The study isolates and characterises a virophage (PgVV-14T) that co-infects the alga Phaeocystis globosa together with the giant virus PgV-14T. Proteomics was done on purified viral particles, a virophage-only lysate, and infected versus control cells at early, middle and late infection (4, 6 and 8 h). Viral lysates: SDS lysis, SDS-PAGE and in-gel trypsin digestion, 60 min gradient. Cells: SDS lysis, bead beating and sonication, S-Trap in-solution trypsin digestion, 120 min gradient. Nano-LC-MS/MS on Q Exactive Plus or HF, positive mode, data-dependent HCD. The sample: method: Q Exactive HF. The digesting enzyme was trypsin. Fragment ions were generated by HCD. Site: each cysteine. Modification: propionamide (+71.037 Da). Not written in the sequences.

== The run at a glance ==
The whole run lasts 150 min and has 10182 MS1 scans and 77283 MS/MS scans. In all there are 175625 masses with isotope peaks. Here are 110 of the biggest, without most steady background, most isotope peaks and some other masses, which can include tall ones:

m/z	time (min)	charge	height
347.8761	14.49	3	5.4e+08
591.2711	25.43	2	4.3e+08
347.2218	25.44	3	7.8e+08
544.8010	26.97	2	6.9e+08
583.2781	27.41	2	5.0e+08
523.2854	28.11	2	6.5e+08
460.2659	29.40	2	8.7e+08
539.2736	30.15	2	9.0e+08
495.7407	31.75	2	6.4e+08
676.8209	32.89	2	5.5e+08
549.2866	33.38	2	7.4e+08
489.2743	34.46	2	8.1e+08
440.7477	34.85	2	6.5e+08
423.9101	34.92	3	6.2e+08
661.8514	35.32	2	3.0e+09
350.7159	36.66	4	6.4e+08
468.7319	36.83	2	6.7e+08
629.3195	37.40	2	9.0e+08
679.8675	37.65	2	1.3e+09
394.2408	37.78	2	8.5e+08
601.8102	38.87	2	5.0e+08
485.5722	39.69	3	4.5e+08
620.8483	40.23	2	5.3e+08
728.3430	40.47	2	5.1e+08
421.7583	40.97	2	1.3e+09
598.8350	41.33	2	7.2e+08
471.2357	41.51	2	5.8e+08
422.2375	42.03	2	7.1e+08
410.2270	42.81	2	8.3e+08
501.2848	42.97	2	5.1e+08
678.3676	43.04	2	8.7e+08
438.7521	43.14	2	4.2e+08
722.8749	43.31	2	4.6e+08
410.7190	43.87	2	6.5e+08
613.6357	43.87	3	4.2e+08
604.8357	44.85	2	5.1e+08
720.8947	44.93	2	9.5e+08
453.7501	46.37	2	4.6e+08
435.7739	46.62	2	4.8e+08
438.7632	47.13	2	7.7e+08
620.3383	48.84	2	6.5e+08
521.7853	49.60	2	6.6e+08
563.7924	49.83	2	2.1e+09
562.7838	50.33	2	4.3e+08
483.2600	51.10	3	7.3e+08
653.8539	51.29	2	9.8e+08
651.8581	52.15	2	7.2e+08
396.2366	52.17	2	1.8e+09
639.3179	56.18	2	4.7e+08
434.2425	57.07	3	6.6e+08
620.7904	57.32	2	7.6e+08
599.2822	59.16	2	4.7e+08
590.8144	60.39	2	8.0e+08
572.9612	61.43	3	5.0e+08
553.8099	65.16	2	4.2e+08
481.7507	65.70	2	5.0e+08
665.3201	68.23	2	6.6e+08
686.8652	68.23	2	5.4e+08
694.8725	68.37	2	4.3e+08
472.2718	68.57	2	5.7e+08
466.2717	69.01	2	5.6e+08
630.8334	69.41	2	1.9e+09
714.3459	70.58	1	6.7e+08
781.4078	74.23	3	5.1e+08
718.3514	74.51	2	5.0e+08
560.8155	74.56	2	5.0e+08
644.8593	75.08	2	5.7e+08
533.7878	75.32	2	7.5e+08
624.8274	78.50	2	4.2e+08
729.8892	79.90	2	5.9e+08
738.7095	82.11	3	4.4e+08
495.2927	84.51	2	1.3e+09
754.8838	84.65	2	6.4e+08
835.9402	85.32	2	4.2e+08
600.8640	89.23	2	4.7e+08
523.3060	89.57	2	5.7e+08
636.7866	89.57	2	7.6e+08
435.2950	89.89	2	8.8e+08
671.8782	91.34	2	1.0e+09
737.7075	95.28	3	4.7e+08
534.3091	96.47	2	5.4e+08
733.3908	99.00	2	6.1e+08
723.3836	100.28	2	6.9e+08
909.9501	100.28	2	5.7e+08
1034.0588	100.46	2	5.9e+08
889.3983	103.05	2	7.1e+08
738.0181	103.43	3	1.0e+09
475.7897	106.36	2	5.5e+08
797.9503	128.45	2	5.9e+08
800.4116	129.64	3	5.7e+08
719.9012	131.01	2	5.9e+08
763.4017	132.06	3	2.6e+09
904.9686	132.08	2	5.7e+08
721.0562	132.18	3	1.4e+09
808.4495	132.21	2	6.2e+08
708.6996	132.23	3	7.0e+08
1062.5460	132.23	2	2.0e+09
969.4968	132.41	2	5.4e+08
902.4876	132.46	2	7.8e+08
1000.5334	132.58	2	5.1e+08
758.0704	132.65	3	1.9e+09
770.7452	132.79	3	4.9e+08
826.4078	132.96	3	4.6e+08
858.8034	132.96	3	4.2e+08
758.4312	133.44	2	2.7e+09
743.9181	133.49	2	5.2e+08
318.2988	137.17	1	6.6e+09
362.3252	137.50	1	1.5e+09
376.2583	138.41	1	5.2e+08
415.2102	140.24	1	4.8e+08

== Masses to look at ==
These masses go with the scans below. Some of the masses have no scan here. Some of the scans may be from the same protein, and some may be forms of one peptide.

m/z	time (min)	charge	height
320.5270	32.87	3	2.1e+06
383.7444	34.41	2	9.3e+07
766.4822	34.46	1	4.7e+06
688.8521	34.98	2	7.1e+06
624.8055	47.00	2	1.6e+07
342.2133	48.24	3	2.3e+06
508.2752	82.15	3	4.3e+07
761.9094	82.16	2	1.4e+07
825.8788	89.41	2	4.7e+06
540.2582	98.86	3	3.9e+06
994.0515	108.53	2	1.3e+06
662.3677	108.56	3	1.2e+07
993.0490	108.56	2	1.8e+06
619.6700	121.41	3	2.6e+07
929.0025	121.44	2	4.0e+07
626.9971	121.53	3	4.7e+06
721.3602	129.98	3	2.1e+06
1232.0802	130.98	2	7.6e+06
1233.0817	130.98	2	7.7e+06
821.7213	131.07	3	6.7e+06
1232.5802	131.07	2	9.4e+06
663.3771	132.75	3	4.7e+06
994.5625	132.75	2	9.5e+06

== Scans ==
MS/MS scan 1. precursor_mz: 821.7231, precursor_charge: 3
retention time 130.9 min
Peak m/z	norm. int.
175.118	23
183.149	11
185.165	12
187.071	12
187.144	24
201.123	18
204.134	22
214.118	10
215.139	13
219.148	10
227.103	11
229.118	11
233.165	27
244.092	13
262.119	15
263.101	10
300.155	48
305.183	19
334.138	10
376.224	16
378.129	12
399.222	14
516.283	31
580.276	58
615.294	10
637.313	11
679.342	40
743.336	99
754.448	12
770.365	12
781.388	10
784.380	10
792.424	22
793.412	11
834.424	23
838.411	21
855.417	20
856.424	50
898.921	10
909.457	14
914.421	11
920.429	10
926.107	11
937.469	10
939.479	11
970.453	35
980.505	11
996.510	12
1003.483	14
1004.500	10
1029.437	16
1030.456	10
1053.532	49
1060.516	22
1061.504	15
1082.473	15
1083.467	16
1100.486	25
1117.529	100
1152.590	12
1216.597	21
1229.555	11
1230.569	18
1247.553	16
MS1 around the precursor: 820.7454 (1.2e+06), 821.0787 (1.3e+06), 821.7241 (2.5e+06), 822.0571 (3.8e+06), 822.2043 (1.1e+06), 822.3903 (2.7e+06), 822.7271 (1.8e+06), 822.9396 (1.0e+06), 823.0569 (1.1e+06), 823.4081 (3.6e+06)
Assignment: ADLVDTNGAGDAFVGGFLYGM[+15.9949]ATGK (0.99)
Source protein: Adenosine kinase (PANT1444_LOCUS18056, A0A7S0HYE6, Phaeocystis antarctica)
Peak assignments:
| m/z | ion |
|---|---|
| 187.071 | b2 |
| 201.123 | DL-28 internal |
| 204.134 | y2 |
| 214.118 | VGG internal |
| 229.118 | DL internal |
| 244.092 | AGD internal |
| 262.119 | GGF internal |
| 300.155 | b3 |
| 305.183 | y3 |
| 334.138 | DAF internal |
| 376.224 | y4 |
| 399.222 | b4 |
| 580.276 | y6 |
| 615.294 | b6 |
| 679.342 | y7-64 |
| 743.336 | y7 |
| 792.424 | y8-64 |
| 838.411 | y8-18 |
| 856.424 | y8 |
| 914.421 | b10 |
| 996.510 | y10-64 |
| 1003.483 | y9 |
| 1029.437 | b11 |
| 1053.532 | y11-64 |
| 1060.516 | y10 |
| 1082.473 | b12-18 |
| 1083.467 | b12-17 |
| 1100.486 | b12 |
| 1117.529 | y11 |
| 1216.597 | y12 |
| 1229.555 | b13-18 |
| 1247.553 | b13 |

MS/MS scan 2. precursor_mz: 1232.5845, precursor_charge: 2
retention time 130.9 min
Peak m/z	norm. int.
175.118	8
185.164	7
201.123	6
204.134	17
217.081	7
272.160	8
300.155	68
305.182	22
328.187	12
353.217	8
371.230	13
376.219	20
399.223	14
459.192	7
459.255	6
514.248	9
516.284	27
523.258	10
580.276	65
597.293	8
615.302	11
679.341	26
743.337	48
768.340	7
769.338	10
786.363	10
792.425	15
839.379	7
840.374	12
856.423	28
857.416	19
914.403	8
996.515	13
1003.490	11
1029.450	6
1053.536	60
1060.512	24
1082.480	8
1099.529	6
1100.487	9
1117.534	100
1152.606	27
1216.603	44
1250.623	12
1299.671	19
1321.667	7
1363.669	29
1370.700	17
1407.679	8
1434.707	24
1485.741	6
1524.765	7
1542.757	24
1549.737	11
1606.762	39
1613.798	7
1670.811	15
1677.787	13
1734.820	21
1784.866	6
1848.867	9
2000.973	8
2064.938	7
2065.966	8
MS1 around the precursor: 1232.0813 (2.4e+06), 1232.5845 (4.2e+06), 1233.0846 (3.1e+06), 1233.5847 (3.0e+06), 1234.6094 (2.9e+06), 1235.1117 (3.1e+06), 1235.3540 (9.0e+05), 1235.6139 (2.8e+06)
Assignment: ADLVDTNGAGDAFVGGFLYGM[+15.9949]ATGK with an M+1 precursor (0.99)
Source protein: Adenosine kinase (PANT1444_LOCUS18056, A0A7S0HYE6, Phaeocystis antarctica)
Peak assignments:
| m/z | ion |
|---|---|
| 204.134 | y2 |
| 217.081 | DT internal |
| 272.160 | a3 |
| 300.155 | b3 |
| 305.182 | y3 |
| 328.187 | DLV internal |
| 371.230 | a4 |
| 376.219 | y4 |
| 399.223 | b4 |
| 459.255 | y5-64 |
| 514.248 | b5 |
| 523.258 | y5 |
| 580.276 | y6 |
| 597.293 | b6-18 |
| 615.302 | b6 |
| 679.341 | y7-64 |
| 743.337 | y7 |
| 769.338 | b8-17 |
| 786.363 | b8 |
| 792.425 | y8-64 |
| 840.374 | b9-17 |
| 856.423 | y8 |
| 996.515 | y10-64 |
| 1003.490 | y9 |
| 1029.450 | b11 |
| 1053.536 | y11-64 |
| 1060.512 | y10 |
| 1082.480 | b12-18 |
| 1099.529 | y11-18 |
| 1100.487 | b12 |
| 1117.534 | y11 |
| 1152.606 | y12-64 |
| 1216.603 | y12 |
| 1299.671 | y13-64 |
| 1363.669 | y13 |
| 1434.707 | y14 |
| 1485.741 | y15-64 |
| 1542.757 | y16-64 |
| 1549.737 | y15 |
| 1606.762 | y16 |
| 1613.798 | y17-64 |
| 1670.811 | y18-64 |
| 1677.787 | y17 |
| 1734.820 | y18 |
| 1784.866 | y19-64 |
| 1848.867 | y19 |
| 2064.938 | y21 |

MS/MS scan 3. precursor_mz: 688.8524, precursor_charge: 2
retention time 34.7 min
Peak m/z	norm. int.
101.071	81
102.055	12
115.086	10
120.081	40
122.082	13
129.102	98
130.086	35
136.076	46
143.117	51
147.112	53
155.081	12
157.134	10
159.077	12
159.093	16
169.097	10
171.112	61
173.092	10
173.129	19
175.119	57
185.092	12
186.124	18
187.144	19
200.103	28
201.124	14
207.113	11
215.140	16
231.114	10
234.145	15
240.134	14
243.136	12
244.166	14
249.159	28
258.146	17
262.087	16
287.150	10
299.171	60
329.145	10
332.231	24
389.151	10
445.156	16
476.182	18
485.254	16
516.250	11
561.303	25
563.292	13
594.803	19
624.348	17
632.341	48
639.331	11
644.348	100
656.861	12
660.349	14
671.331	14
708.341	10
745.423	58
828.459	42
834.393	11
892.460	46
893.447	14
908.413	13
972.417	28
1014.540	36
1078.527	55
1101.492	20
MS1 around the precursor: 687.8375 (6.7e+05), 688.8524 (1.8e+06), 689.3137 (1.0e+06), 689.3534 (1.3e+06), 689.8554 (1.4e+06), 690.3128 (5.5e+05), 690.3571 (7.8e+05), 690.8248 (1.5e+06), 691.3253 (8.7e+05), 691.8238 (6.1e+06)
Assignment: VAQWM[+15.9949]LANDGKK (0.99)
Source protein: Adenosine kinase (PANT1444_LOCUS18056, A0A7S0HYE6, Phaeocystis antarctica)
Peak assignments:
| m/z | ion |
|---|---|
| 101.071 | Imm-Q |
| 129.102 | y1-18 |
| 130.086 | y1-17 |
| 143.117 | a2 |
| 147.112 | y1 |
| 159.093 | Imm-W |
| 171.112 | b2 |
| 299.171 | b3 |
| 332.231 | y3 |
| 485.254 | b4 |
| 561.303 | y5 |
| 594.803 | y10-18^2+ |
| 632.341 | y6 |
| 639.331 | y11^2+ |
| 656.861 | parent-64^2+ |
| 745.423 | y7 |
| 828.459 | y8-64 |
| 892.460 | y8 |
| 1014.540 | y9-64 |
| 1078.527 | y9 |

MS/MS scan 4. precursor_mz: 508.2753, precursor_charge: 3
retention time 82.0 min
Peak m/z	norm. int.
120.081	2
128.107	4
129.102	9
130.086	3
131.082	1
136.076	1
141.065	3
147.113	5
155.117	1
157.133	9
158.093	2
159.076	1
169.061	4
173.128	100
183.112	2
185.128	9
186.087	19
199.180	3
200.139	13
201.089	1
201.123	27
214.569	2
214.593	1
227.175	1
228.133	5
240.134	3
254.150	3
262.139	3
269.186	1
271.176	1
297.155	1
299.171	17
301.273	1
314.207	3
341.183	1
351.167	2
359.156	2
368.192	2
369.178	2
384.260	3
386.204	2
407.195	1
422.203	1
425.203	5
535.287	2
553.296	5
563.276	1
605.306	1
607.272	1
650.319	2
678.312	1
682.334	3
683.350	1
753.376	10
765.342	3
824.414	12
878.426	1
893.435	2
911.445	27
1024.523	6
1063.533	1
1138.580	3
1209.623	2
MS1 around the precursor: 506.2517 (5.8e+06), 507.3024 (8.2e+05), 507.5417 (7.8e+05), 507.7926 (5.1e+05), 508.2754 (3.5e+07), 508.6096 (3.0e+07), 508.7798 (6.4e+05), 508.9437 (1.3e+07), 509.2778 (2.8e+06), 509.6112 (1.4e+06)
Assignment: SLIANLSAAEKYDK (0.99)
Source protein: Adenosine kinase (PANT1444_LOCUS18056, A0A7S0HYE6, Phaeocystis antarctica)
Peak assignments:
| m/z | ion |
|---|---|
| 129.102 | y1-18 |
| 130.086 | y1-17 |
| 131.082 | SA-28 internal |
| 136.076 | Imm-Y |
| 141.065 | SA-18 internal |
| 147.113 | y1 |
| 157.133 | IA-28 internal |
| 158.093 | AN-28 internal |
| 159.076 | SA internal |
| 173.128 | a2 |
| 183.112 | b2-18 |
| 185.128 | IA internal |
| 186.087 | AN internal |
| 199.180 | LI-28 internal |
| 200.139 | NL-28 internal |
| 201.123 | b2 |
| 227.175 | LI internal |
| 228.133 | NL internal |
| 262.139 | y2 |
| 299.171 | IAN internal |
| 314.207 | b3 |
| 359.156 | SAAE internal |
| 368.192 | y6-18^2+ |
| 386.204 | ANLS internal |
| 407.195 | y3-18 |
| 425.203 | y3 |
| 535.287 | y4-18 |
| 553.296 | y4 |
| 605.306 | y11^2+ |
| 682.334 | y5 |
| 753.376 | y6 |
| 824.414 | y7 |
| 893.435 | y8-18 |
| 911.445 | y8 |
| 1024.523 | y9 |
| 1138.580 | y10 |
| 1209.623 | y11 |

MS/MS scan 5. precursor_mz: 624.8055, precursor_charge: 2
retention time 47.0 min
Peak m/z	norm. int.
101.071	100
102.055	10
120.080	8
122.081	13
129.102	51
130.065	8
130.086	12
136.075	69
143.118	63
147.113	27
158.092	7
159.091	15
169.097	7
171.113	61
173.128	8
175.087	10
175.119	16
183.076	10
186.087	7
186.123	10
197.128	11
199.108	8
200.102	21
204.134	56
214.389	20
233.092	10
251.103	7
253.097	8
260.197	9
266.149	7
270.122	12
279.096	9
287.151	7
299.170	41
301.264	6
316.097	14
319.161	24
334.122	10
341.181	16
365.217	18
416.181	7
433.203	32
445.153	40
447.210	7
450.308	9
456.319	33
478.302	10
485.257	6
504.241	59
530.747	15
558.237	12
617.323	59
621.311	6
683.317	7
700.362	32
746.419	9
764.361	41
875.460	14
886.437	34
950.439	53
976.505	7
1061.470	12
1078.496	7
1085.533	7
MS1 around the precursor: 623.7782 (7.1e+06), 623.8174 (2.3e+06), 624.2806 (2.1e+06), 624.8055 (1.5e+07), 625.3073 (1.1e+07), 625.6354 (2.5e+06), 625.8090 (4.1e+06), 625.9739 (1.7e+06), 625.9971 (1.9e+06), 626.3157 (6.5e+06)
Against scan 3, this peptide measures about 128.09 Da lighter. Recurring here: that scan's b2, b3 and y1. Moved by the same mass: that scan's y3 to 204.134 (y2 here), y5 to 433.203 (y4 here), y6 to 504.241 (y5 here), y7 to 617.323 (y6 here), y8 to 764.361 (y7 here).
Assignment: VAQWM[+15.9949]LANDGK (0.99)
Source protein: Adenosine kinase (PANT1444_LOCUS18056, A0A7S0HYE6, Phaeocystis antarctica)
Peak assignments:
| m/z | ion |
|---|---|
| 101.071 | Imm-Q |
| 129.102 | y1-18 |
| 130.086 | y1-17 |
| 143.118 | a2 |
| 147.113 | y1 |
| 158.092 | AN-28 internal |
| 159.091 | Imm-W |
| 171.113 | b2 |
| 186.087 | AN internal |
| 186.123 | y2-18 |
| 200.102 | AQ internal |
| 204.134 | y2 |
| 299.170 | b3 |
| 319.161 | y3 |
| 334.122 | WM[+15.9949] internal |
| 416.181 | y4-17 |
| 433.203 | y4 |
| 504.241 | y5 |
| 530.747 | y9-18^2+ |
| 617.323 | y6 |
| 700.362 | y7-64 |
| 764.361 | y7 |
| 886.437 | y8-64 |
| 950.439 | y8 |
| 1061.470 | y9-17 |
| 1078.496 | y9 |
| 1085.533 | y10-64 |

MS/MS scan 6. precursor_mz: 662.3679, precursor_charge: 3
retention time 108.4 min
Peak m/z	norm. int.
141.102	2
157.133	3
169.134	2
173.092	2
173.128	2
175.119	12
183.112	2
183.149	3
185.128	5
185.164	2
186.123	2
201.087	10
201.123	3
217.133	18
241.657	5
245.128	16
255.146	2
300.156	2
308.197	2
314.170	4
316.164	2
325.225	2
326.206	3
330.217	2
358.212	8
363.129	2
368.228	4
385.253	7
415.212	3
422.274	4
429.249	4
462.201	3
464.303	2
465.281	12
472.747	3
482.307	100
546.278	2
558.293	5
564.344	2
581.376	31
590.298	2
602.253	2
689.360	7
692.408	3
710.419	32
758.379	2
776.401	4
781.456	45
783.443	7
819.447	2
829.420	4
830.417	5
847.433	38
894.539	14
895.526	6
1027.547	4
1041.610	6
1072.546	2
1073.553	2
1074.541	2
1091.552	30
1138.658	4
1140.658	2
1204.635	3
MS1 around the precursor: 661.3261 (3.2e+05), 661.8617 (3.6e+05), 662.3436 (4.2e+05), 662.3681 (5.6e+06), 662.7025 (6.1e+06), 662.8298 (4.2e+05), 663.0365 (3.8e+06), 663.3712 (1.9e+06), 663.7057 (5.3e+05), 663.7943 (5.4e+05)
Assignment: KVTM[+15.9949]NVSAPFLAEVPPLR (0.99)
Source protein: Adenosine kinase (PANT1444_LOCUS18056, A0A7S0HYE6, Phaeocystis antarctica)
Peak assignments:
| m/z | ion |
|---|---|
| 157.133 | LA-28 internal |
| 173.092 | AE-28 internal |
| 173.128 | VT-28 internal |
| 175.119 | y1 |
| 183.112 | VT-18 internal |
| 185.128 | LA internal |
| 201.087 | AE internal |
| 201.123 | VT internal |
| 217.133 | PF-28 internal |
| 241.657 | y4^2+ |
| 245.128 | PF internal |
| 300.156 | AEV internal |
| 308.197 | PPL internal |
| 314.170 | LAE internal |
| 316.164 | APF internal |
| 358.212 | PFL internal |
| 368.228 | y3-17 |
| 385.253 | y3 |
| 415.212 | b8-18^2+ |
| 429.249 | APFL internal |
| 462.201 | VTM[+15.9949]N internal |
| 465.281 | y4-17 |
| 472.747 | b9^2+ |
| 482.307 | y4 |
| 546.278 | b10^2+ |
| 558.293 | PFLAE internal |
| 564.344 | y5-17 |
| 581.376 | y5 |
| 590.298 | b5 |
| 689.360 | b6 |
| 692.408 | y6-18 |
| 710.419 | y6 |
| 758.379 | b7-18 |
| 776.401 | b7 |
| 781.456 | y7 |
| 829.420 | b8-18 |
| 847.433 | b8 |
| 894.539 | y8 |
| 1041.610 | y9 |
| 1091.552 | b10 |
| 1138.658 | y10 |
| 1204.635 | b11 |

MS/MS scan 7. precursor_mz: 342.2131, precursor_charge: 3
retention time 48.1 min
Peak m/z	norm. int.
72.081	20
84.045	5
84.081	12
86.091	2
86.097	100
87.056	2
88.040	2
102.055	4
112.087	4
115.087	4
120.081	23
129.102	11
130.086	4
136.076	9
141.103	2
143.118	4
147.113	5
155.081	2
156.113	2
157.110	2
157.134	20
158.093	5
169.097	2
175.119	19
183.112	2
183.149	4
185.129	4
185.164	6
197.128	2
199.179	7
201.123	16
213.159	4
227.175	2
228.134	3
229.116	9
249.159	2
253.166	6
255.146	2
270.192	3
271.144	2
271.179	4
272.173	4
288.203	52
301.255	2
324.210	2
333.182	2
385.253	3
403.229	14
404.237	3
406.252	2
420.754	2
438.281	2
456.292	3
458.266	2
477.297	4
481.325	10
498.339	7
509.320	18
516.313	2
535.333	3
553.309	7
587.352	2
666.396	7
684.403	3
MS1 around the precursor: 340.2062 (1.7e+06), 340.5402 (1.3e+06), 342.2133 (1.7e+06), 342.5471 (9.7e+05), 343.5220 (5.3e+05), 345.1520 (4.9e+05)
Assignment: ALRPALDLR (0.99)
Source protein: NADH:ubiquinone oxidoreductase intermediate-associated protein 30 domain-containing protein (PANT1444_LOCUS11354, A0A7S0HQE0, Phaeocystis antarctica)
Peak assignments:
| m/z | ion |
|---|---|
| 86.097 | Imm-L/I |
| 88.040 | Imm-D |
| 112.087 | Imm-R-17 |
| 141.103 | PA-28 internal |
| 157.110 | y1-18 |
| 157.134 | a2 |
| 158.093 | y1-17 |
| 169.097 | PA internal |
| 175.119 | y1 |
| 185.129 | b2 |
| 201.123 | LD-28 internal |
| 229.116 | LD internal |
| 270.192 | y2-18 |
| 271.179 | y2-17 |
| 288.203 | y2 |
| 403.229 | y3 |
| 420.754 | y7^2+ |
| 438.281 | b4 |
| 477.297 | y8^2+ |
| 481.325 | a5 |
| 509.320 | b5 |
| 516.313 | y4 |
| 587.352 | y5 |
| 666.396 | y6-18 |
| 684.403 | y6 |

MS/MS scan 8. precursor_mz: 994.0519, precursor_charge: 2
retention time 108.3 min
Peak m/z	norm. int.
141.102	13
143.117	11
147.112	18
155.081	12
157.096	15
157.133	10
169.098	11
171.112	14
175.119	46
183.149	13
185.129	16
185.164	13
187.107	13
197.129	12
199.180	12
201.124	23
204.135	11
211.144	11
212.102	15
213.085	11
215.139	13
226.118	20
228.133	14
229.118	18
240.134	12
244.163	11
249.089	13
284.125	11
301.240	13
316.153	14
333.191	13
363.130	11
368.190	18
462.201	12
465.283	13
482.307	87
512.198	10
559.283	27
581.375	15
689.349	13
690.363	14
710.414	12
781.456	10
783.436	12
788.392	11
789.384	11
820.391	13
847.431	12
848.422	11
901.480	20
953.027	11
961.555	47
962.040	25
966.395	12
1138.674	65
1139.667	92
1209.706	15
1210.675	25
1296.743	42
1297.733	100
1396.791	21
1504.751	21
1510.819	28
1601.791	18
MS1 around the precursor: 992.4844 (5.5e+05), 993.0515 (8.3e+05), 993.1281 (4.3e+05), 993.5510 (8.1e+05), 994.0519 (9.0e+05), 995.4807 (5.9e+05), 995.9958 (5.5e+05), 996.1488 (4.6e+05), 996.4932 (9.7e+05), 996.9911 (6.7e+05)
Assignment: KVTM[+15.9949]NVSAPFLAEVPPLR with an M+2 precursor (0.85); or KVTM[+15.9949]N[+0.9840]VSAPFLAEVPPLR with an M+1 precursor (0.05)
Source protein: Adenosine kinase (PANT1444_LOCUS18056, A0A7S0HYE6, Phaeocystis antarctica)
Peak assignments (first sequence):
| m/z | ion |
|---|---|
| 175.119 | y1 |
| 211.144 | b2-17 |
| 462.201 | VTM[+15.9949]N internal |
| 465.283 | y4-17 |
| 482.307 | y4 |
| 581.375 | y5 |
| 710.414 | y6 |
| 781.456 | y7 |
| 783.436 | b8-64 |
| 847.431 | b8 |
| 1138.674 | y10 |
| 1139.667 | y10 isotope |
| 1209.706 | y11 |
| 1296.743 | y12 |

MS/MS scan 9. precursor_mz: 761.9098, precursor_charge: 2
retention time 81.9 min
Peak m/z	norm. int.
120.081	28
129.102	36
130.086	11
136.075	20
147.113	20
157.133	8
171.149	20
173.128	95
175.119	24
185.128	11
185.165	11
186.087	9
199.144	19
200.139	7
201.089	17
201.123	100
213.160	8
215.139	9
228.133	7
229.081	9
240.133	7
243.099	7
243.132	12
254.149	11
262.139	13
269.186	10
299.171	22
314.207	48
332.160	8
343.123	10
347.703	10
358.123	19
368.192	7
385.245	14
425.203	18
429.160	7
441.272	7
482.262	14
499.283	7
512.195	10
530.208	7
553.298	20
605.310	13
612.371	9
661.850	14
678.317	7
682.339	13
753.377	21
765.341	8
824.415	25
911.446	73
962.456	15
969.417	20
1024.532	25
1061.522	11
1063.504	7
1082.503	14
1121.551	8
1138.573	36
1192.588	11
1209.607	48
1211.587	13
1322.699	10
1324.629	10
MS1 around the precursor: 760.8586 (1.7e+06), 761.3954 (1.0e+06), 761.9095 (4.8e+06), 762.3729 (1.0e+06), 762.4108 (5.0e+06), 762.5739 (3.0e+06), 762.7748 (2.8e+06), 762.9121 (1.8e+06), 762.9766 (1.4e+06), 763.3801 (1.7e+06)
The same neutral mass as scan 4, in a different charge state and at about the same time. The peaks in common include scan 4's y5, y6, y7, y8, y9, y10, y11 and y11^2+.
Assignment: SLIANLSAAEKYDK (0.99)
Source protein: Adenosine kinase (PANT1444_LOCUS18056, A0A7S0HYE6, Phaeocystis antarctica)
Peak assignments:
| m/z | ion |
|---|---|
| 129.102 | y1-18 |
| 130.086 | y1-17 |
| 136.075 | Imm-Y |
| 147.113 | y1 |
| 157.133 | IA-28 internal |
| 173.128 | a2 |
| 185.128 | IA internal |
| 186.087 | AN internal |
| 200.139 | NL-28 internal |
| 201.123 | b2 |
| 228.133 | NL internal |
| 262.139 | y2 |
| 299.171 | IAN internal |
| 314.207 | b3 |
| 385.245 | b4 |
| 425.203 | y3 |
| 482.262 | b5-17 |
| 499.283 | b5 |
| 553.298 | y4 |
| 605.310 | y11^2+ |
| 612.371 | b6 |
| 661.850 | y12^2+ |
| 682.339 | y5 |
| 753.377 | y6 |
| 824.415 | y7 |
| 911.446 | y8 |
| 1024.532 | y9 |
| 1121.551 | y10-17 |
| 1138.573 | y10 |
| 1192.588 | y11-17 |
| 1209.607 | y11 |
| 1322.699 | y12 |

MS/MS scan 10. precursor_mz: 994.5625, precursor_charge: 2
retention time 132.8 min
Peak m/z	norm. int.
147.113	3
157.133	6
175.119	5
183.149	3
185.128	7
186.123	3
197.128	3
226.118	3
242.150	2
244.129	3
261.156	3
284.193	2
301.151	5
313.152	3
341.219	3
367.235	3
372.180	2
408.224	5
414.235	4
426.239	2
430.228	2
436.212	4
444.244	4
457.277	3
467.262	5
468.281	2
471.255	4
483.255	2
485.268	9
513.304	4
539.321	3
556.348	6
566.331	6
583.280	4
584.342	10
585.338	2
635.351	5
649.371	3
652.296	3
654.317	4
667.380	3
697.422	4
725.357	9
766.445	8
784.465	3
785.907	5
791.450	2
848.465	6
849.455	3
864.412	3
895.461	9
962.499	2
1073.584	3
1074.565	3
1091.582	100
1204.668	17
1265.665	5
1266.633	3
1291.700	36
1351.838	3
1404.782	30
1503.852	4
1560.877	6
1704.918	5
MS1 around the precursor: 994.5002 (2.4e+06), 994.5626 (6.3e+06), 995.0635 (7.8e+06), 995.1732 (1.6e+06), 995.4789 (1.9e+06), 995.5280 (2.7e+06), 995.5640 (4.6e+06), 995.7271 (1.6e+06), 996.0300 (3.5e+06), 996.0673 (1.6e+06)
Assignment: AIVGSGVLSLPVGIAAFSSSR (0.99)
Source protein: Amino acid transporter transmembrane domain-containing protein (PANT1444_LOCUS12605, A0A7S0HP25, Phaeocystis antarctica)
Peak assignments:
| m/z | ion |
|---|---|
| 157.133 | a2 |
| 175.119 | y1 |
| 185.128 | b2 |
| 197.128 | PV internal |
| 226.118 | VGS-18 internal |
| 242.150 | GIA internal |
| 244.129 | VGS internal |
| 284.193 | b3 |
| 301.151 | VGSG internal |
| 341.219 | b4 |
| 367.235 | LPVG internal |
| 436.212 | y4 |
| 457.277 | a6 |
| 467.262 | b6-18 |
| 485.268 | b6 |
| 566.331 | b7-18 |
| 583.280 | y5 |
| 584.342 | b7 |
| 654.317 | y6 |
| 697.422 | b8 |
| 725.357 | y7 |
| 766.445 | b9-18 |
| 784.465 | b9 |
| 895.461 | y9 |
| 1073.584 | y11-18 |
| 1074.565 | y11-17 |
| 1091.582 | y11 |
| 1204.668 | y12 |
| 1291.700 | y13 |
| 1404.782 | y14 |
| 1503.852 | y15 |
| 1560.877 | y16 |
| 1704.918 | y18 |

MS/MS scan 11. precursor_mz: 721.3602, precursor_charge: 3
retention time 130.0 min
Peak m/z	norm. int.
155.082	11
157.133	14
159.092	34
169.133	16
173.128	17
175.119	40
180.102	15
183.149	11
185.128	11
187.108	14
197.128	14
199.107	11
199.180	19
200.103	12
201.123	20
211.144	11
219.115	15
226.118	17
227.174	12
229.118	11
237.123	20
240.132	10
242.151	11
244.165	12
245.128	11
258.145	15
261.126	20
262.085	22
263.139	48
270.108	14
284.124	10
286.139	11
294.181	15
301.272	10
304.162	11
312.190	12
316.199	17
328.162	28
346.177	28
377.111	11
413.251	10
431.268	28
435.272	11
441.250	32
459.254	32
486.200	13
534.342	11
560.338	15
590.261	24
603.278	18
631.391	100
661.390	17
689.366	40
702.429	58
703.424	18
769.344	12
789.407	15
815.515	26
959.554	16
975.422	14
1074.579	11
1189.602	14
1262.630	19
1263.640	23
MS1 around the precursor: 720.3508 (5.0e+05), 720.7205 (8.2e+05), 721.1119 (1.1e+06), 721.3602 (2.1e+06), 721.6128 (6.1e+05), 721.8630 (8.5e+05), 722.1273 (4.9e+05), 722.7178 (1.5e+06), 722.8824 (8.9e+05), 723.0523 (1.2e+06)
Assignment: LLM[+15.9949]DNPSWDDGSLAPVFIR (0.95)
Source protein: Plant heme peroxidase family profile domain-containing protein (PANT1444_LOCUS10466, A0A7S0HPN6, Phaeocystis antarctica)
Peak assignments:
| m/z | ion |
|---|---|
| 159.092 | Imm-W |
| 175.119 | y1 |
| 199.180 | a2 |
| 227.174 | b2 |
| 240.132 | GSL-18 internal |
| 258.145 | GSL internal |
| 316.199 | y5^2+ |
| 377.111 | M[+15.9949]DN internal |
| 435.272 | y3 |
| 486.200 | PSWD internal |
| 534.342 | y4 |
| 603.278 | b5 |
| 631.391 | y5 |
| 702.429 | y6 |
| 769.344 | b7-18 |
| 815.515 | y7 |
| 959.554 | y9 |
| 1074.579 | y10 |
| 1189.602 | y11 |

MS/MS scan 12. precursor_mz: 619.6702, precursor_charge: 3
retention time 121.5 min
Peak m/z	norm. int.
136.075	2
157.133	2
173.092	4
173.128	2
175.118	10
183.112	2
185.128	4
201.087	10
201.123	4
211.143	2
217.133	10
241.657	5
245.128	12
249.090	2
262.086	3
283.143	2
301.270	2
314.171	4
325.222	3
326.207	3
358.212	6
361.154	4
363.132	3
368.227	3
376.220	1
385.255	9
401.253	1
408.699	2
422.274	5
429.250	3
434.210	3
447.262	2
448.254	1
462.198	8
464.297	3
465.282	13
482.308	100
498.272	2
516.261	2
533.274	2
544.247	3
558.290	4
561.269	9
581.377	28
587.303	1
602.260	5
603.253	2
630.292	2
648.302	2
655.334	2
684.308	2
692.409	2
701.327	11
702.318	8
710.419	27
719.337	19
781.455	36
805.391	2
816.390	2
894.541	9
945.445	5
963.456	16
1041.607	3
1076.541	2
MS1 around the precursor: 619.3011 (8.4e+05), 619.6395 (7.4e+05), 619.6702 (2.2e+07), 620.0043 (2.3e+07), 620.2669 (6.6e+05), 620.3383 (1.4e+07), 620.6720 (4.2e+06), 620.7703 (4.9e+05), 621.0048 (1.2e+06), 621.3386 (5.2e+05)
Against scan 6, this peptide measures about 128.09 Da lighter. Recurring here: that scan's y3, y4, y4^2+, y5, y6, y7, y8 and y9. Shifted by that mass: that scan's b5 to 462.198 (b4 here), b6 to 561.269 (b5 here), b7 to 648.302 (b6 here), b8 to 719.337 (b7 here), b10 to 963.456 (b9 here).
Assignment: VTM[+15.9949]NVSAPFLAEVPPLR (0.99)
Source protein: Adenosine kinase (PANT1444_LOCUS18056, A0A7S0HYE6, Phaeocystis antarctica)
Peak assignments:
| m/z | ion |
|---|---|
| 157.133 | LA-28 internal |
| 173.092 | AE-28 internal |
| 173.128 | a2 |
| 175.118 | y1 |
| 183.112 | b2-18 |
| 185.128 | LA internal |
| 201.087 | AE internal |
| 201.123 | b2 |
| 211.143 | PL internal |
| 217.133 | PF-28 internal |
| 241.657 | y4^2+ |
| 245.128 | PF internal |
| 249.090 | TM[+15.9949] internal |
| 262.086 | M[+15.9949]N internal |
| 314.171 | LAE internal |
| 358.212 | PFL internal |
| 361.154 | M[+15.9949]NV internal |
| 363.132 | TM[+15.9949]N internal |
| 368.227 | y3-17 |
| 385.255 | y3 |
| 429.250 | APFL internal |
| 462.198 | b4 |
| 464.297 | y4-18 |
| 465.282 | y4-17 |
| 482.308 | y4 |
| 533.274 | a5 |
| 544.247 | b5-17 |
| 558.290 | PFLAE internal |
| 561.269 | b5 |
| 581.377 | y5 |
| 630.292 | b6-18 |
| 648.302 | b6 |
| 692.409 | y6-18 |
| 701.327 | b7-18 |
| 710.419 | y6 |
| 719.337 | b7 |
| 781.455 | y7 |
| 816.390 | b8 |
| 894.541 | y8 |
| 945.445 | b9-18 |
| 963.456 | b9 |
| 1041.607 | y9 |
| 1076.541 | b10 |

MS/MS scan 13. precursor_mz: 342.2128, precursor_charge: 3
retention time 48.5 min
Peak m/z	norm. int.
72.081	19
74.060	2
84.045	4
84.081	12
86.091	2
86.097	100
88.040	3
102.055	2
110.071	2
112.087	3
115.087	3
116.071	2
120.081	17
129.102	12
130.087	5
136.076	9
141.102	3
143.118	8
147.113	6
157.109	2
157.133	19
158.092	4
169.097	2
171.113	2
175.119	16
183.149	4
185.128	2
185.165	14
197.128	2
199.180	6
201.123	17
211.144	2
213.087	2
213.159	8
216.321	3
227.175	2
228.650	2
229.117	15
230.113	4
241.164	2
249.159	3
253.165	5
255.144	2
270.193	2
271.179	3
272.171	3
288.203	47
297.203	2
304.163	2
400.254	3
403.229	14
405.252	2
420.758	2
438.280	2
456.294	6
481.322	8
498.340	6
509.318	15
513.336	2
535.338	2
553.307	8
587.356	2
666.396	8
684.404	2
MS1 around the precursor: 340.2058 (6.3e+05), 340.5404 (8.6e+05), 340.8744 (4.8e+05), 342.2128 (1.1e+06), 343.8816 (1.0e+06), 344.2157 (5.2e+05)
The same precursor as scan 7 and at about the same time. Recurring here: that scan's b4, b5, y1, y2, y3, y5, y6 and y7^2+.
Assignment: ALRPALDLR (0.99)
Source protein: NADH:ubiquinone oxidoreductase intermediate-associated protein 30 domain-containing protein (PANT1444_LOCUS11354, A0A7S0HQE0, Phaeocystis antarctica)
Peak assignments:
| m/z | ion |
|---|---|
| 86.097 | Imm-L/I |
| 88.040 | Imm-D |
| 112.087 | Imm-R-17 |
| 141.102 | PA-28 internal |
| 157.109 | y1-18 |
| 157.133 | a2 |
| 158.092 | y1-17 |
| 169.097 | PA internal |
| 175.119 | y1 |
| 185.128 | b2 |
| 201.123 | LD-28 internal |
| 229.117 | LD internal |
| 270.193 | y2-18 |
| 271.179 | y2-17 |
| 288.203 | y2 |
| 403.229 | y3 |
| 420.758 | y7^2+ |
| 438.280 | b4 |
| 481.322 | a5 |
| 509.318 | b5 |
| 587.356 | y5 |
| 666.396 | y6-18 |
| 684.404 | y6 |

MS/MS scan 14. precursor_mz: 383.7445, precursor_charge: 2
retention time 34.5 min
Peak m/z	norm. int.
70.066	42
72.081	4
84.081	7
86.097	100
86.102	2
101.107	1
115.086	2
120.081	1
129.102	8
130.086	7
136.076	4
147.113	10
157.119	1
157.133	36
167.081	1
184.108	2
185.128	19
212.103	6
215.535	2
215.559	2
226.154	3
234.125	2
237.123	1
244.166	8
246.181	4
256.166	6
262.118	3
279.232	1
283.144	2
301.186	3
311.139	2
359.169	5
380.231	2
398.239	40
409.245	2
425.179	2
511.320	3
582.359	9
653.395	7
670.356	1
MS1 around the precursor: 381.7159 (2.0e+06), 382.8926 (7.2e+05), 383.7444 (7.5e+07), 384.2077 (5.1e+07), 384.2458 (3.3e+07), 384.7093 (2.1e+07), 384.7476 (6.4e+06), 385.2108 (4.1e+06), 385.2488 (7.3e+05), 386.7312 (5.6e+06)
Assignment: LAALPGPK (0.99)
Source protein: Adenosine kinase (PANT1444_LOCUS18056, A0A7S0HYE6, Phaeocystis antarctica)
Peak assignments:
| m/z | ion |
|---|---|
| 70.066 | Imm-P |
| 84.081 | Imm-K-17 |
| 86.097 | Imm-L/I |
| 101.107 | Imm-K |
| 129.102 | y1-18 |
| 130.086 | y1-17 |
| 147.113 | y1 |
| 157.133 | a2 |
| 185.128 | b2 |
| 226.154 | y2-18 |
| 244.166 | y2 |
| 256.166 | b3 |
| 301.186 | y3 |
| 380.231 | y4-18 |
| 398.239 | y4 |
| 511.320 | y5 |
| 582.359 | y6 |
| 653.395 | y7 |

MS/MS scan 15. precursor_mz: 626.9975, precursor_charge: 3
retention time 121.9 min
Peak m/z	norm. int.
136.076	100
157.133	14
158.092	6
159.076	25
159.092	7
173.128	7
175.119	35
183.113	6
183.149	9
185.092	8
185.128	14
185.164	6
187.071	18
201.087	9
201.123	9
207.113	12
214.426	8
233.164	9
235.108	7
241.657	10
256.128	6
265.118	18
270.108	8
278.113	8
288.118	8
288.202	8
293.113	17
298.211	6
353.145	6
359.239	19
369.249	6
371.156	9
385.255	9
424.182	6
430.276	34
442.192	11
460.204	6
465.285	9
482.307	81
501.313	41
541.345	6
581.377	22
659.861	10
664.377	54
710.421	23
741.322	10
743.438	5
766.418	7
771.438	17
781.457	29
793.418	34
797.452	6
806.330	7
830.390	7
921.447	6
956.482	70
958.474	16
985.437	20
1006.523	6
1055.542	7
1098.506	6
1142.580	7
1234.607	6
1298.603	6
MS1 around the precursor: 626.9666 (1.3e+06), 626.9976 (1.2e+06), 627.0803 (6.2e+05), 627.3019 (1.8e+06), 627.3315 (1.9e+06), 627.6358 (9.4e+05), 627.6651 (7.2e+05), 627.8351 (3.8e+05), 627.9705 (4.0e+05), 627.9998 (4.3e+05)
Assignment: unassigned

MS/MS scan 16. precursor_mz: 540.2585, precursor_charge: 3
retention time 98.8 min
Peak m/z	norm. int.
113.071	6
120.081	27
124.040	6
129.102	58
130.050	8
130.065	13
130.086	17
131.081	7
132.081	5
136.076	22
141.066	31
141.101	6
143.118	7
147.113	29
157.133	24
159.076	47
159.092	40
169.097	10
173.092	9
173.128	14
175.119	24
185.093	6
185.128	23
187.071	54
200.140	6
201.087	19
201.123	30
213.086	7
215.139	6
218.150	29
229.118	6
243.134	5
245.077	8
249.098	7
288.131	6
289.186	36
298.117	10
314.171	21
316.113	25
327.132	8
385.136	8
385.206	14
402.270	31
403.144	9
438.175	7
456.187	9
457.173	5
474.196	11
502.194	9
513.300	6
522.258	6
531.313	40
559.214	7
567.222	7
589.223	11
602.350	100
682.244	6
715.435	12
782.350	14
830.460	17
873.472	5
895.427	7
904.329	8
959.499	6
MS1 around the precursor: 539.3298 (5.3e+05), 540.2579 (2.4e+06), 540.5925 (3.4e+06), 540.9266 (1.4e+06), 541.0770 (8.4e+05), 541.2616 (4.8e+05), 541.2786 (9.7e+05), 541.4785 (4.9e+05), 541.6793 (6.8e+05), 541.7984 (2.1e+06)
Assignment: GEEWGTEDIAEIAAK (0.99)
Source protein: Adenosine kinase (PANT1444_LOCUS18056, A0A7S0HYE6, Phaeocystis antarctica)
Peak assignments:
| m/z | ion |
|---|---|
| 129.102 | y1-18 |
| 130.086 | y1-17 |
| 147.113 | y1 |
| 157.133 | IA-28 internal |
| 159.076 | a2 |
| 159.092 | Imm-W |
| 173.092 | AE-28 internal |
| 185.128 | IA internal |
| 187.071 | b2 |
| 200.140 | y2-18 |
| 201.087 | AE internal |
| 201.123 | y2-17 |
| 215.139 | EI-28 internal |
| 218.150 | y2 |
| 229.118 | DI internal |
| 243.134 | EI internal |
| 245.077 | ED internal |
| 289.186 | y3 |
| 314.171 | IAE internal |
| 316.113 | b3 |
| 385.206 | AEIA internal |
| 402.270 | y4 |
| 403.144 | GTED internal |
| 474.196 | a4 |
| 502.194 | b4 |
| 513.300 | y5-18 |
| 531.313 | y5 |
| 559.214 | b5 |
| 602.350 | y6 |
| 715.435 | y7 |
| 830.460 | y8 |
| 904.329 | b8 |
| 959.499 | y9 |

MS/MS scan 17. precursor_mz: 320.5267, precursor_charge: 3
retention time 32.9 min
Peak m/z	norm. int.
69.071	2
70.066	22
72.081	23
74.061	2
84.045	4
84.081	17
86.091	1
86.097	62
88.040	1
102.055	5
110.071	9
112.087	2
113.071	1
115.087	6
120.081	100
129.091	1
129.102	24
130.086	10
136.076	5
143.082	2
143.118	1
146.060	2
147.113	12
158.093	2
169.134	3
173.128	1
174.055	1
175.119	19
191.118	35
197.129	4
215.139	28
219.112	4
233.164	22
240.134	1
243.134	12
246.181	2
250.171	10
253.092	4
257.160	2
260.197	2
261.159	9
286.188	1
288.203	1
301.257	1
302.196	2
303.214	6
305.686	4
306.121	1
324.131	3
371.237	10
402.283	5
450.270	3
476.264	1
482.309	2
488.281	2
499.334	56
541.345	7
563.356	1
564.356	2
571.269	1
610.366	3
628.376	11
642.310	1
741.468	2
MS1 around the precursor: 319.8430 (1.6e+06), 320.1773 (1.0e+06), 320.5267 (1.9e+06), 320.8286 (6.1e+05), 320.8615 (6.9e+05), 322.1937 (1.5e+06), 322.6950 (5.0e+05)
Assignment: AFLEPVKR (0.99)
Source protein: Plant heme peroxidase family profile domain-containing protein (PANT1444_LOCUS10466, A0A7S0HPN6, Phaeocystis antarctica)
Peak assignments:
| m/z | ion |
|---|---|
| 70.066 | Imm-P |
| 72.081 | Imm-V |
| 84.045 | Imm-E-18 |
| 84.081 | Imm-K-17 |
| 86.097 | Imm-L/I |
| 102.055 | Imm-E |
| 112.087 | Imm-R-17 |
| 120.081 | Imm-F |
| 158.093 | y1-17 |
| 169.134 | PV-28 internal |
| 175.119 | y1 |
| 191.118 | a2 |
| 197.129 | PV internal |
| 215.139 | LE-28 internal |
| 219.112 | b2 |
| 233.164 | FL-28 internal |
| 243.134 | LE internal |
| 250.171 | y4^2+ |
| 261.159 | FL internal |
| 286.188 | y2-17 |
| 303.214 | y2 |
| 305.686 | y5-18^2+ |
| 371.237 | y6^2+ |
| 402.283 | y3 |
| 482.309 | y4-17 |
| 499.334 | y4 |
| 610.366 | y5-18 |
| 628.376 | y5 |
| 741.468 | y6 |

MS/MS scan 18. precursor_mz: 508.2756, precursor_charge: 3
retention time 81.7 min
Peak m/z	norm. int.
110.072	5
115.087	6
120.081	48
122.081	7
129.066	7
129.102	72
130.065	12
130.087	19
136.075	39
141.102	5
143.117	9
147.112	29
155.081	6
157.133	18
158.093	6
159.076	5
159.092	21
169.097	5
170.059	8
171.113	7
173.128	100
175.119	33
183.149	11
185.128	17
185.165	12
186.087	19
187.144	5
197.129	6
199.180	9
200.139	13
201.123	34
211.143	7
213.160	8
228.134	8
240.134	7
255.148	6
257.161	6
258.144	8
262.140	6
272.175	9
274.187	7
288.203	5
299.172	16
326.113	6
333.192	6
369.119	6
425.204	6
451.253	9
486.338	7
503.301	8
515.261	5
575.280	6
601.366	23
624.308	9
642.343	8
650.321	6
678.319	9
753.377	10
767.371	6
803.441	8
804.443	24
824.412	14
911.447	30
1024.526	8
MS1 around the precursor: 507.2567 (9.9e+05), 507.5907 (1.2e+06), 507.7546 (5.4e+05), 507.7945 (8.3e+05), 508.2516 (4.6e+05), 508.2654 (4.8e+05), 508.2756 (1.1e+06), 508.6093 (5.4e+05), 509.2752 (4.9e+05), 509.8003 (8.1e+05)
Same neutral mass as scan 9, in a different charge state and at about the same time. The peaks in common include scan 9's b2, y1, y2, y3, y6, y7, y8 and y9.
Assignment: SLIANLSAAEKYDK (0.99)
Source protein: Adenosine kinase (PANT1444_LOCUS18056, A0A7S0HYE6, Phaeocystis antarctica)
Peak assignments:
| m/z | ion |
|---|---|
| 129.102 | y1-18 |
| 130.087 | y1-17 |
| 136.075 | Imm-Y |
| 147.112 | y1 |
| 173.128 | a2 |
| 201.123 | b2 |
| 262.140 | y2 |
| 299.172 | IAN internal |
| 425.204 | y3 |
| 753.377 | y6 |
| 824.412 | y7 |
| 911.447 | y8 |
| 1024.526 | y9 |

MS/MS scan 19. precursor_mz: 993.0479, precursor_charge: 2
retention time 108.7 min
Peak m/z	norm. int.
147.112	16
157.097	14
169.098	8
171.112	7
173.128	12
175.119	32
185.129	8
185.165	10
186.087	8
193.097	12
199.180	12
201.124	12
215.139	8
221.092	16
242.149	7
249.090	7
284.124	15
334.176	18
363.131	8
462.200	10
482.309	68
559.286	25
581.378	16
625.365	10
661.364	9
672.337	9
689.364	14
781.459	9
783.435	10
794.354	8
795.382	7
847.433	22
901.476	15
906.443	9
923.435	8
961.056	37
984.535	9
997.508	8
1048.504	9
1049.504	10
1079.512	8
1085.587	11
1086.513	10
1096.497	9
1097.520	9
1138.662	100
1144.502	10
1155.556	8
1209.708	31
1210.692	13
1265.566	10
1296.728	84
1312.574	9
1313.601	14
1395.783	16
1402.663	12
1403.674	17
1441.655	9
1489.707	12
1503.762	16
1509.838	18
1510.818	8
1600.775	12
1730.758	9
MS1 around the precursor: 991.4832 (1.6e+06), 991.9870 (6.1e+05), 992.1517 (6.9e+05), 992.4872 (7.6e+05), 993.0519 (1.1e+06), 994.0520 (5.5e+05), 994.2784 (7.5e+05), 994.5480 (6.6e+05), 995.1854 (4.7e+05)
The same neutral mass as scan 6, in a different charge state and at about the same time. Recurring here: scan 6's b6, b8, y1, y4, y5, y7 and y10.
Assignment: KVTM[+15.9949]NVSAPFLAEVPPLR (0.99)
Source protein: Adenosine kinase (PANT1444_LOCUS18056, A0A7S0HYE6, Phaeocystis antarctica)
Peak assignments:
| m/z | ion |
|---|---|
| 169.098 | AP internal |
| 173.128 | VT-28 internal |
| 175.119 | y1 |
| 185.129 | LA internal |
| 201.124 | VT internal |
| 249.090 | TM[+15.9949] internal |
| 363.131 | TM[+15.9949]N internal |
| 462.200 | VTM[+15.9949]N internal |
| 482.309 | y4 |
| 581.378 | y5 |
| 625.365 | b6-64 |
| 672.337 | b6-17 |
| 689.364 | b6 |
| 781.459 | y7 |
| 783.435 | b8-64 |
| 847.433 | b8 |
| 984.535 | parent-17^2+ |
| 1138.662 | y10 |
| 1209.708 | y11 |
| 1296.728 | y12 |
| 1395.783 | y13 |
| 1509.838 | y14 |

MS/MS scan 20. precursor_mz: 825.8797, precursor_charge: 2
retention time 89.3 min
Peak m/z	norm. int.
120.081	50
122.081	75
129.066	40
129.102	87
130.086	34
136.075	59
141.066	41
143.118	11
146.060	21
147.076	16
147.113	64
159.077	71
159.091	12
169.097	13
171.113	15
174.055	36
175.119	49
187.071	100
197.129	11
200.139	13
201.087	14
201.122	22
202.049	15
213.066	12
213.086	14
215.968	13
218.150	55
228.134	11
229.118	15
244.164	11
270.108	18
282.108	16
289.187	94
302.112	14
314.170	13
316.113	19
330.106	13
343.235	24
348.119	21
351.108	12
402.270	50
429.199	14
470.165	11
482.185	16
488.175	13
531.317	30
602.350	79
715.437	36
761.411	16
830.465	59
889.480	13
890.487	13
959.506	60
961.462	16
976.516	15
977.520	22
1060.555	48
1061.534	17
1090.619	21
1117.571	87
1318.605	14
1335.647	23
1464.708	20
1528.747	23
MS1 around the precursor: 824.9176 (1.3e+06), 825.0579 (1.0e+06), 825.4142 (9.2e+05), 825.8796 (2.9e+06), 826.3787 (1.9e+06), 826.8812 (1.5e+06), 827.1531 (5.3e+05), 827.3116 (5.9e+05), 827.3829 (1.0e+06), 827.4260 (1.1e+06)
Relative to scan 16, this peptide measures about 31.99 Da heavier. Shared peaks include that scan's y2, y3, y4, y5, y6, y7, y8 and y9.
Assignment: GEEW[+31.9898]GTEDIAEIAAK (0.90)
Source protein: Adenosine kinase (PANT1444_LOCUS18056, A0A7S0HYE6, Phaeocystis antarctica)
Peak assignments:
| m/z | ion |
|---|---|
| 129.102 | y1-18 |
| 130.086 | y1-17 |
| 147.113 | y1 |
| 159.077 | a2 |
| 159.091 | Imm-W |
| 187.071 | b2 |
| 200.139 | y2-18 |
| 201.087 | AE internal |
| 201.122 | y2-17 |
| 218.150 | y2 |
| 229.118 | DI internal |
| 289.187 | y3 |
| 314.170 | IAE internal |
| 316.113 | b3 |
| 330.106 | EW[+31.9898]-18 internal |
| 348.119 | EW[+31.9898] internal |
| 402.270 | y4 |
| 429.199 | EDIA internal |
| 531.317 | y5 |
| 602.350 | y6 |
| 715.437 | y7 |
| 830.465 | y8 |
| 959.506 | y9 |
| 1060.555 | y10 |
| 1117.571 | y11 |
| 1318.605 | y12-17 |
| 1335.647 | y12 |

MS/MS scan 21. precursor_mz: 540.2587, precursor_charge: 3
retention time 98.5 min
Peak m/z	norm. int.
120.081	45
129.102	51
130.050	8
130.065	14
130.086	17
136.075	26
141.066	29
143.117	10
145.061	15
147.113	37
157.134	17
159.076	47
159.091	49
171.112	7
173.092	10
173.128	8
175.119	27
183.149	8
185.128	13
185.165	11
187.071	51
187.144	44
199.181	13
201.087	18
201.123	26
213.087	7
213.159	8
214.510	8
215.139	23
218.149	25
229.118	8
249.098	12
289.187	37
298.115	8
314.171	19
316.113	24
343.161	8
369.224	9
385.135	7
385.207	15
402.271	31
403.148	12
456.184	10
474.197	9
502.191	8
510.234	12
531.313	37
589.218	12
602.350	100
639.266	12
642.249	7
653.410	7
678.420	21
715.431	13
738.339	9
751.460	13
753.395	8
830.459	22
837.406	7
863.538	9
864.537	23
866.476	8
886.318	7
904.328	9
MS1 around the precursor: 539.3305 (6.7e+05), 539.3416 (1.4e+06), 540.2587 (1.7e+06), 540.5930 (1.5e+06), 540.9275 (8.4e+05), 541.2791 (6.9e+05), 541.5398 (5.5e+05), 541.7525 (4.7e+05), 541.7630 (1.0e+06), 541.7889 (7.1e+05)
The same precursor as scan 16 and at about the same time. Shared peaks include scan 16's y1, y2, y3, y4, y5, y6, y7 and y8.
Assignment: GEEWGTEDIAEIAAK (0.99)
Source protein: Adenosine kinase (PANT1444_LOCUS18056, A0A7S0HYE6, Phaeocystis antarctica)
Peak assignments:
| m/z | ion |
|---|---|
| 129.102 | y1-18 |
| 130.086 | y1-17 |
| 147.113 | y1 |
| 157.134 | IA-28 internal |
| 159.076 | a2 |
| 159.091 | Imm-W |
| 173.092 | AE-28 internal |
| 185.128 | IA internal |
| 187.071 | b2 |
| 201.087 | AE internal |
| 201.123 | y2-17 |
| 218.149 | y2 |
| 229.118 | DI internal |
| 289.187 | y3 |
| 314.171 | IAE internal |
| 316.113 | b3 |
| 385.207 | AEIA internal |
| 402.271 | y4 |
| 403.148 | GTED internal |
| 474.197 | a4 |
| 502.191 | b4 |
| 531.313 | y5 |
| 602.350 | y6 |
| 642.249 | b6-18 |
| 715.431 | y7 |
| 830.459 | y8 |
| 886.318 | b8-18 |
| 904.328 | b8 |

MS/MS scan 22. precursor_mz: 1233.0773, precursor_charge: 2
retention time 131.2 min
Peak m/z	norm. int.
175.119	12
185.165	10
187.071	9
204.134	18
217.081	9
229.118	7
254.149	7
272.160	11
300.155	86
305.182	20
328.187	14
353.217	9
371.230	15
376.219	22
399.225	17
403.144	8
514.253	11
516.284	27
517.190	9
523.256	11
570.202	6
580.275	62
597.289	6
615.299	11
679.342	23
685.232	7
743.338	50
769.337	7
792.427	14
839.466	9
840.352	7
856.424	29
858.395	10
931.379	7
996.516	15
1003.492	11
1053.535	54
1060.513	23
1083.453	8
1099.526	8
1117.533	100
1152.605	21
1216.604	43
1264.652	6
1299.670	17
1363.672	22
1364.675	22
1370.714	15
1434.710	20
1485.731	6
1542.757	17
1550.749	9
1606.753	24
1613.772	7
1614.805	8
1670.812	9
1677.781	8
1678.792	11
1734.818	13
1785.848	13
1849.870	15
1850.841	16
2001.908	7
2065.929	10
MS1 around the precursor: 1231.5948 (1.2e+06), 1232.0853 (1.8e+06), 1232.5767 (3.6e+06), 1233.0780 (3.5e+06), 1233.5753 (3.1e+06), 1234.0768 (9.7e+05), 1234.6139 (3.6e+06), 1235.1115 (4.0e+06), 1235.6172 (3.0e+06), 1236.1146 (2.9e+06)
Assignment: ADLVDTN[+0.9840]GAGDAFVGGFLYGM[+15.9949]ATGK with an M+1 precursor (0.90)
Source protein: Adenosine kinase (PANT1444_LOCUS18056, A0A7S0HYE6, Phaeocystis antarctica)
Peak assignments:
| m/z | ion |
|---|---|
| 187.071 | b2 |
| 204.134 | y2 |
| 217.081 | DT internal |
| 229.118 | DL internal |
| 272.160 | a3 |
| 300.155 | b3 |
| 305.182 | y3 |
| 328.187 | DLV internal |
| 371.230 | a4 |
| 376.219 | y4 |
| 399.225 | b4 |
| 514.253 | b5 |
| 523.256 | y5 |
| 580.275 | y6 |
| 597.289 | b6-18 |
| 615.299 | b6 |
| 679.342 | y7-64 |
| 743.338 | y7 |
| 769.337 | b8-18 |
| 792.427 | y8-64 |
| 856.424 | y8 |
| 996.516 | y10-64 |
| 1003.492 | y9 |
| 1053.535 | y11-64 |
| 1060.513 | y10 |
| 1083.453 | b12-18 |
| 1099.526 | y11-18 |
| 1117.533 | y11 |
| 1152.605 | y12-64 |
| 1216.604 | y12 |
| 1299.670 | y13-64 |
| 1363.672 | y13 |
| 1364.675 | y13 isotope |
| 1370.714 | y14-64 |
| 1434.710 | y14 |
| 1485.731 | y15-64 |
| 1542.757 | y16-64 |
| 1606.753 | y16 |
| 1670.812 | y18-64 |
| 1677.781 | y17 |
| 1678.792 | y17 isotope |
| 1734.818 | y18 |
| 1785.848 | y19-64 |
| 2001.908 | y21-64 |
| 2065.929 | y21 |

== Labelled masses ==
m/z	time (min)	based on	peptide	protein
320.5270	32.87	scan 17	AFLEPVKR	Plant heme peroxidase family profile domain-containing protein (A0A7S0HPN6)
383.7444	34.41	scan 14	LAALPGPK	Adenosine kinase (A0A7S0HYE6)
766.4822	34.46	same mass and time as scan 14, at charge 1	LAALPGPK	Adenosine kinase (A0A7S0HYE6)
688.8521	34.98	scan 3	VAQWM[+15.9949]LANDGKK	Adenosine kinase (A0A7S0HYE6)
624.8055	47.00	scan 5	VAQWM[+15.9949]LANDGK	Adenosine kinase (A0A7S0HYE6)
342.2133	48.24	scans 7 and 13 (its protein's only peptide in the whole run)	ALRPALDLR	NADH:ubiquinone oxidoreductase intermediate-associated protein 30 domain-containing protein (A0A7S0HQE0) (rests on one peptide)
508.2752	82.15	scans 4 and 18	SLIANLSAAEKYDK	Adenosine kinase (A0A7S0HYE6)
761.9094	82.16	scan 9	SLIANLSAAEKYDK	Adenosine kinase (A0A7S0HYE6)
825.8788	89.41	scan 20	GEEW[+31.9898]GTEDIAEIAAK	Adenosine kinase (A0A7S0HYE6)
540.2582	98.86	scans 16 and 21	GEEWGTEDIAEIAAK	Adenosine kinase (A0A7S0HYE6)
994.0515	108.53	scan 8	KVTM[+15.9949]NVSAPFLAEVPPLR with an M+2 precursor	Adenosine kinase (A0A7S0HYE6)
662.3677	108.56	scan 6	KVTM[+15.9949]NVSAPFLAEVPPLR	Adenosine kinase (A0A7S0HYE6)
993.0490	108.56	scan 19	KVTM[+15.9949]NVSAPFLAEVPPLR	Adenosine kinase (A0A7S0HYE6)
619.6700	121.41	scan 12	VTM[+15.9949]NVSAPFLAEVPPLR	Adenosine kinase (A0A7S0HYE6)
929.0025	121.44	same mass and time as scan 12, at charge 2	VTM[+15.9949]NVSAPFLAEVPPLR	Adenosine kinase (A0A7S0HYE6)
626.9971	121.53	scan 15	no label	-
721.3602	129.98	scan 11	LLM[+15.9949]DNPSWDDGSLAPVFIR	Plant heme peroxidase family profile domain-containing protein (A0A7S0HPN6)
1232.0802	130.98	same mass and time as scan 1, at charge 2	ADLVDTNGAGDAFVGGFLYGM[+15.9949]ATGK	Adenosine kinase (A0A7S0HYE6)
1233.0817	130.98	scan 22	ADLVDTN[+0.9840]GAGDAFVGGFLYGM[+15.9949]ATGK with an M+1 precursor	Adenosine kinase (A0A7S0HYE6)
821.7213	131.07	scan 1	ADLVDTNGAGDAFVGGFLYGM[+15.9949]ATGK	Adenosine kinase (A0A7S0HYE6)
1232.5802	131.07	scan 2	ADLVDTNGAGDAFVGGFLYGM[+15.9949]ATGK with an M+1 precursor	Adenosine kinase (A0A7S0HYE6)
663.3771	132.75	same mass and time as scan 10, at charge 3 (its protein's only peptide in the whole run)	AIVGSGVLSLPVGIAAFSSSR	Amino acid transporter transmembrane domain-containing protein (A0A7S0HP25) (rests on one peptide)
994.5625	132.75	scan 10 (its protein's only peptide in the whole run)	AIVGSGVLSLPVGIAAFSSSR	Amino acid transporter transmembrane domain-containing protein (A0A7S0HP25) (rests on one peptide)

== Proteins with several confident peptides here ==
- Scans 1, 2, 3, 4, 5, 6, 8, 9, 12, 14, 16, 18, 19, 20, 21 and 22: 8 peptides of Adenosine kinase (PANT1444_LOCUS18056, A0A7S0HYE6, Phaeocystis antarctica). These scans cover residues 46-57, 109-122, 170-187, 213-235 and 274-298 of its 332 residues.
- Scans 11 and 17: 2 peptides of Plant heme peroxidase family profile domain-containing protein (PANT1444_LOCUS10466, A0A7S0HPN6, Phaeocystis antarctica). These scans cover residues 33-51 and 93-100 of its 175 residues.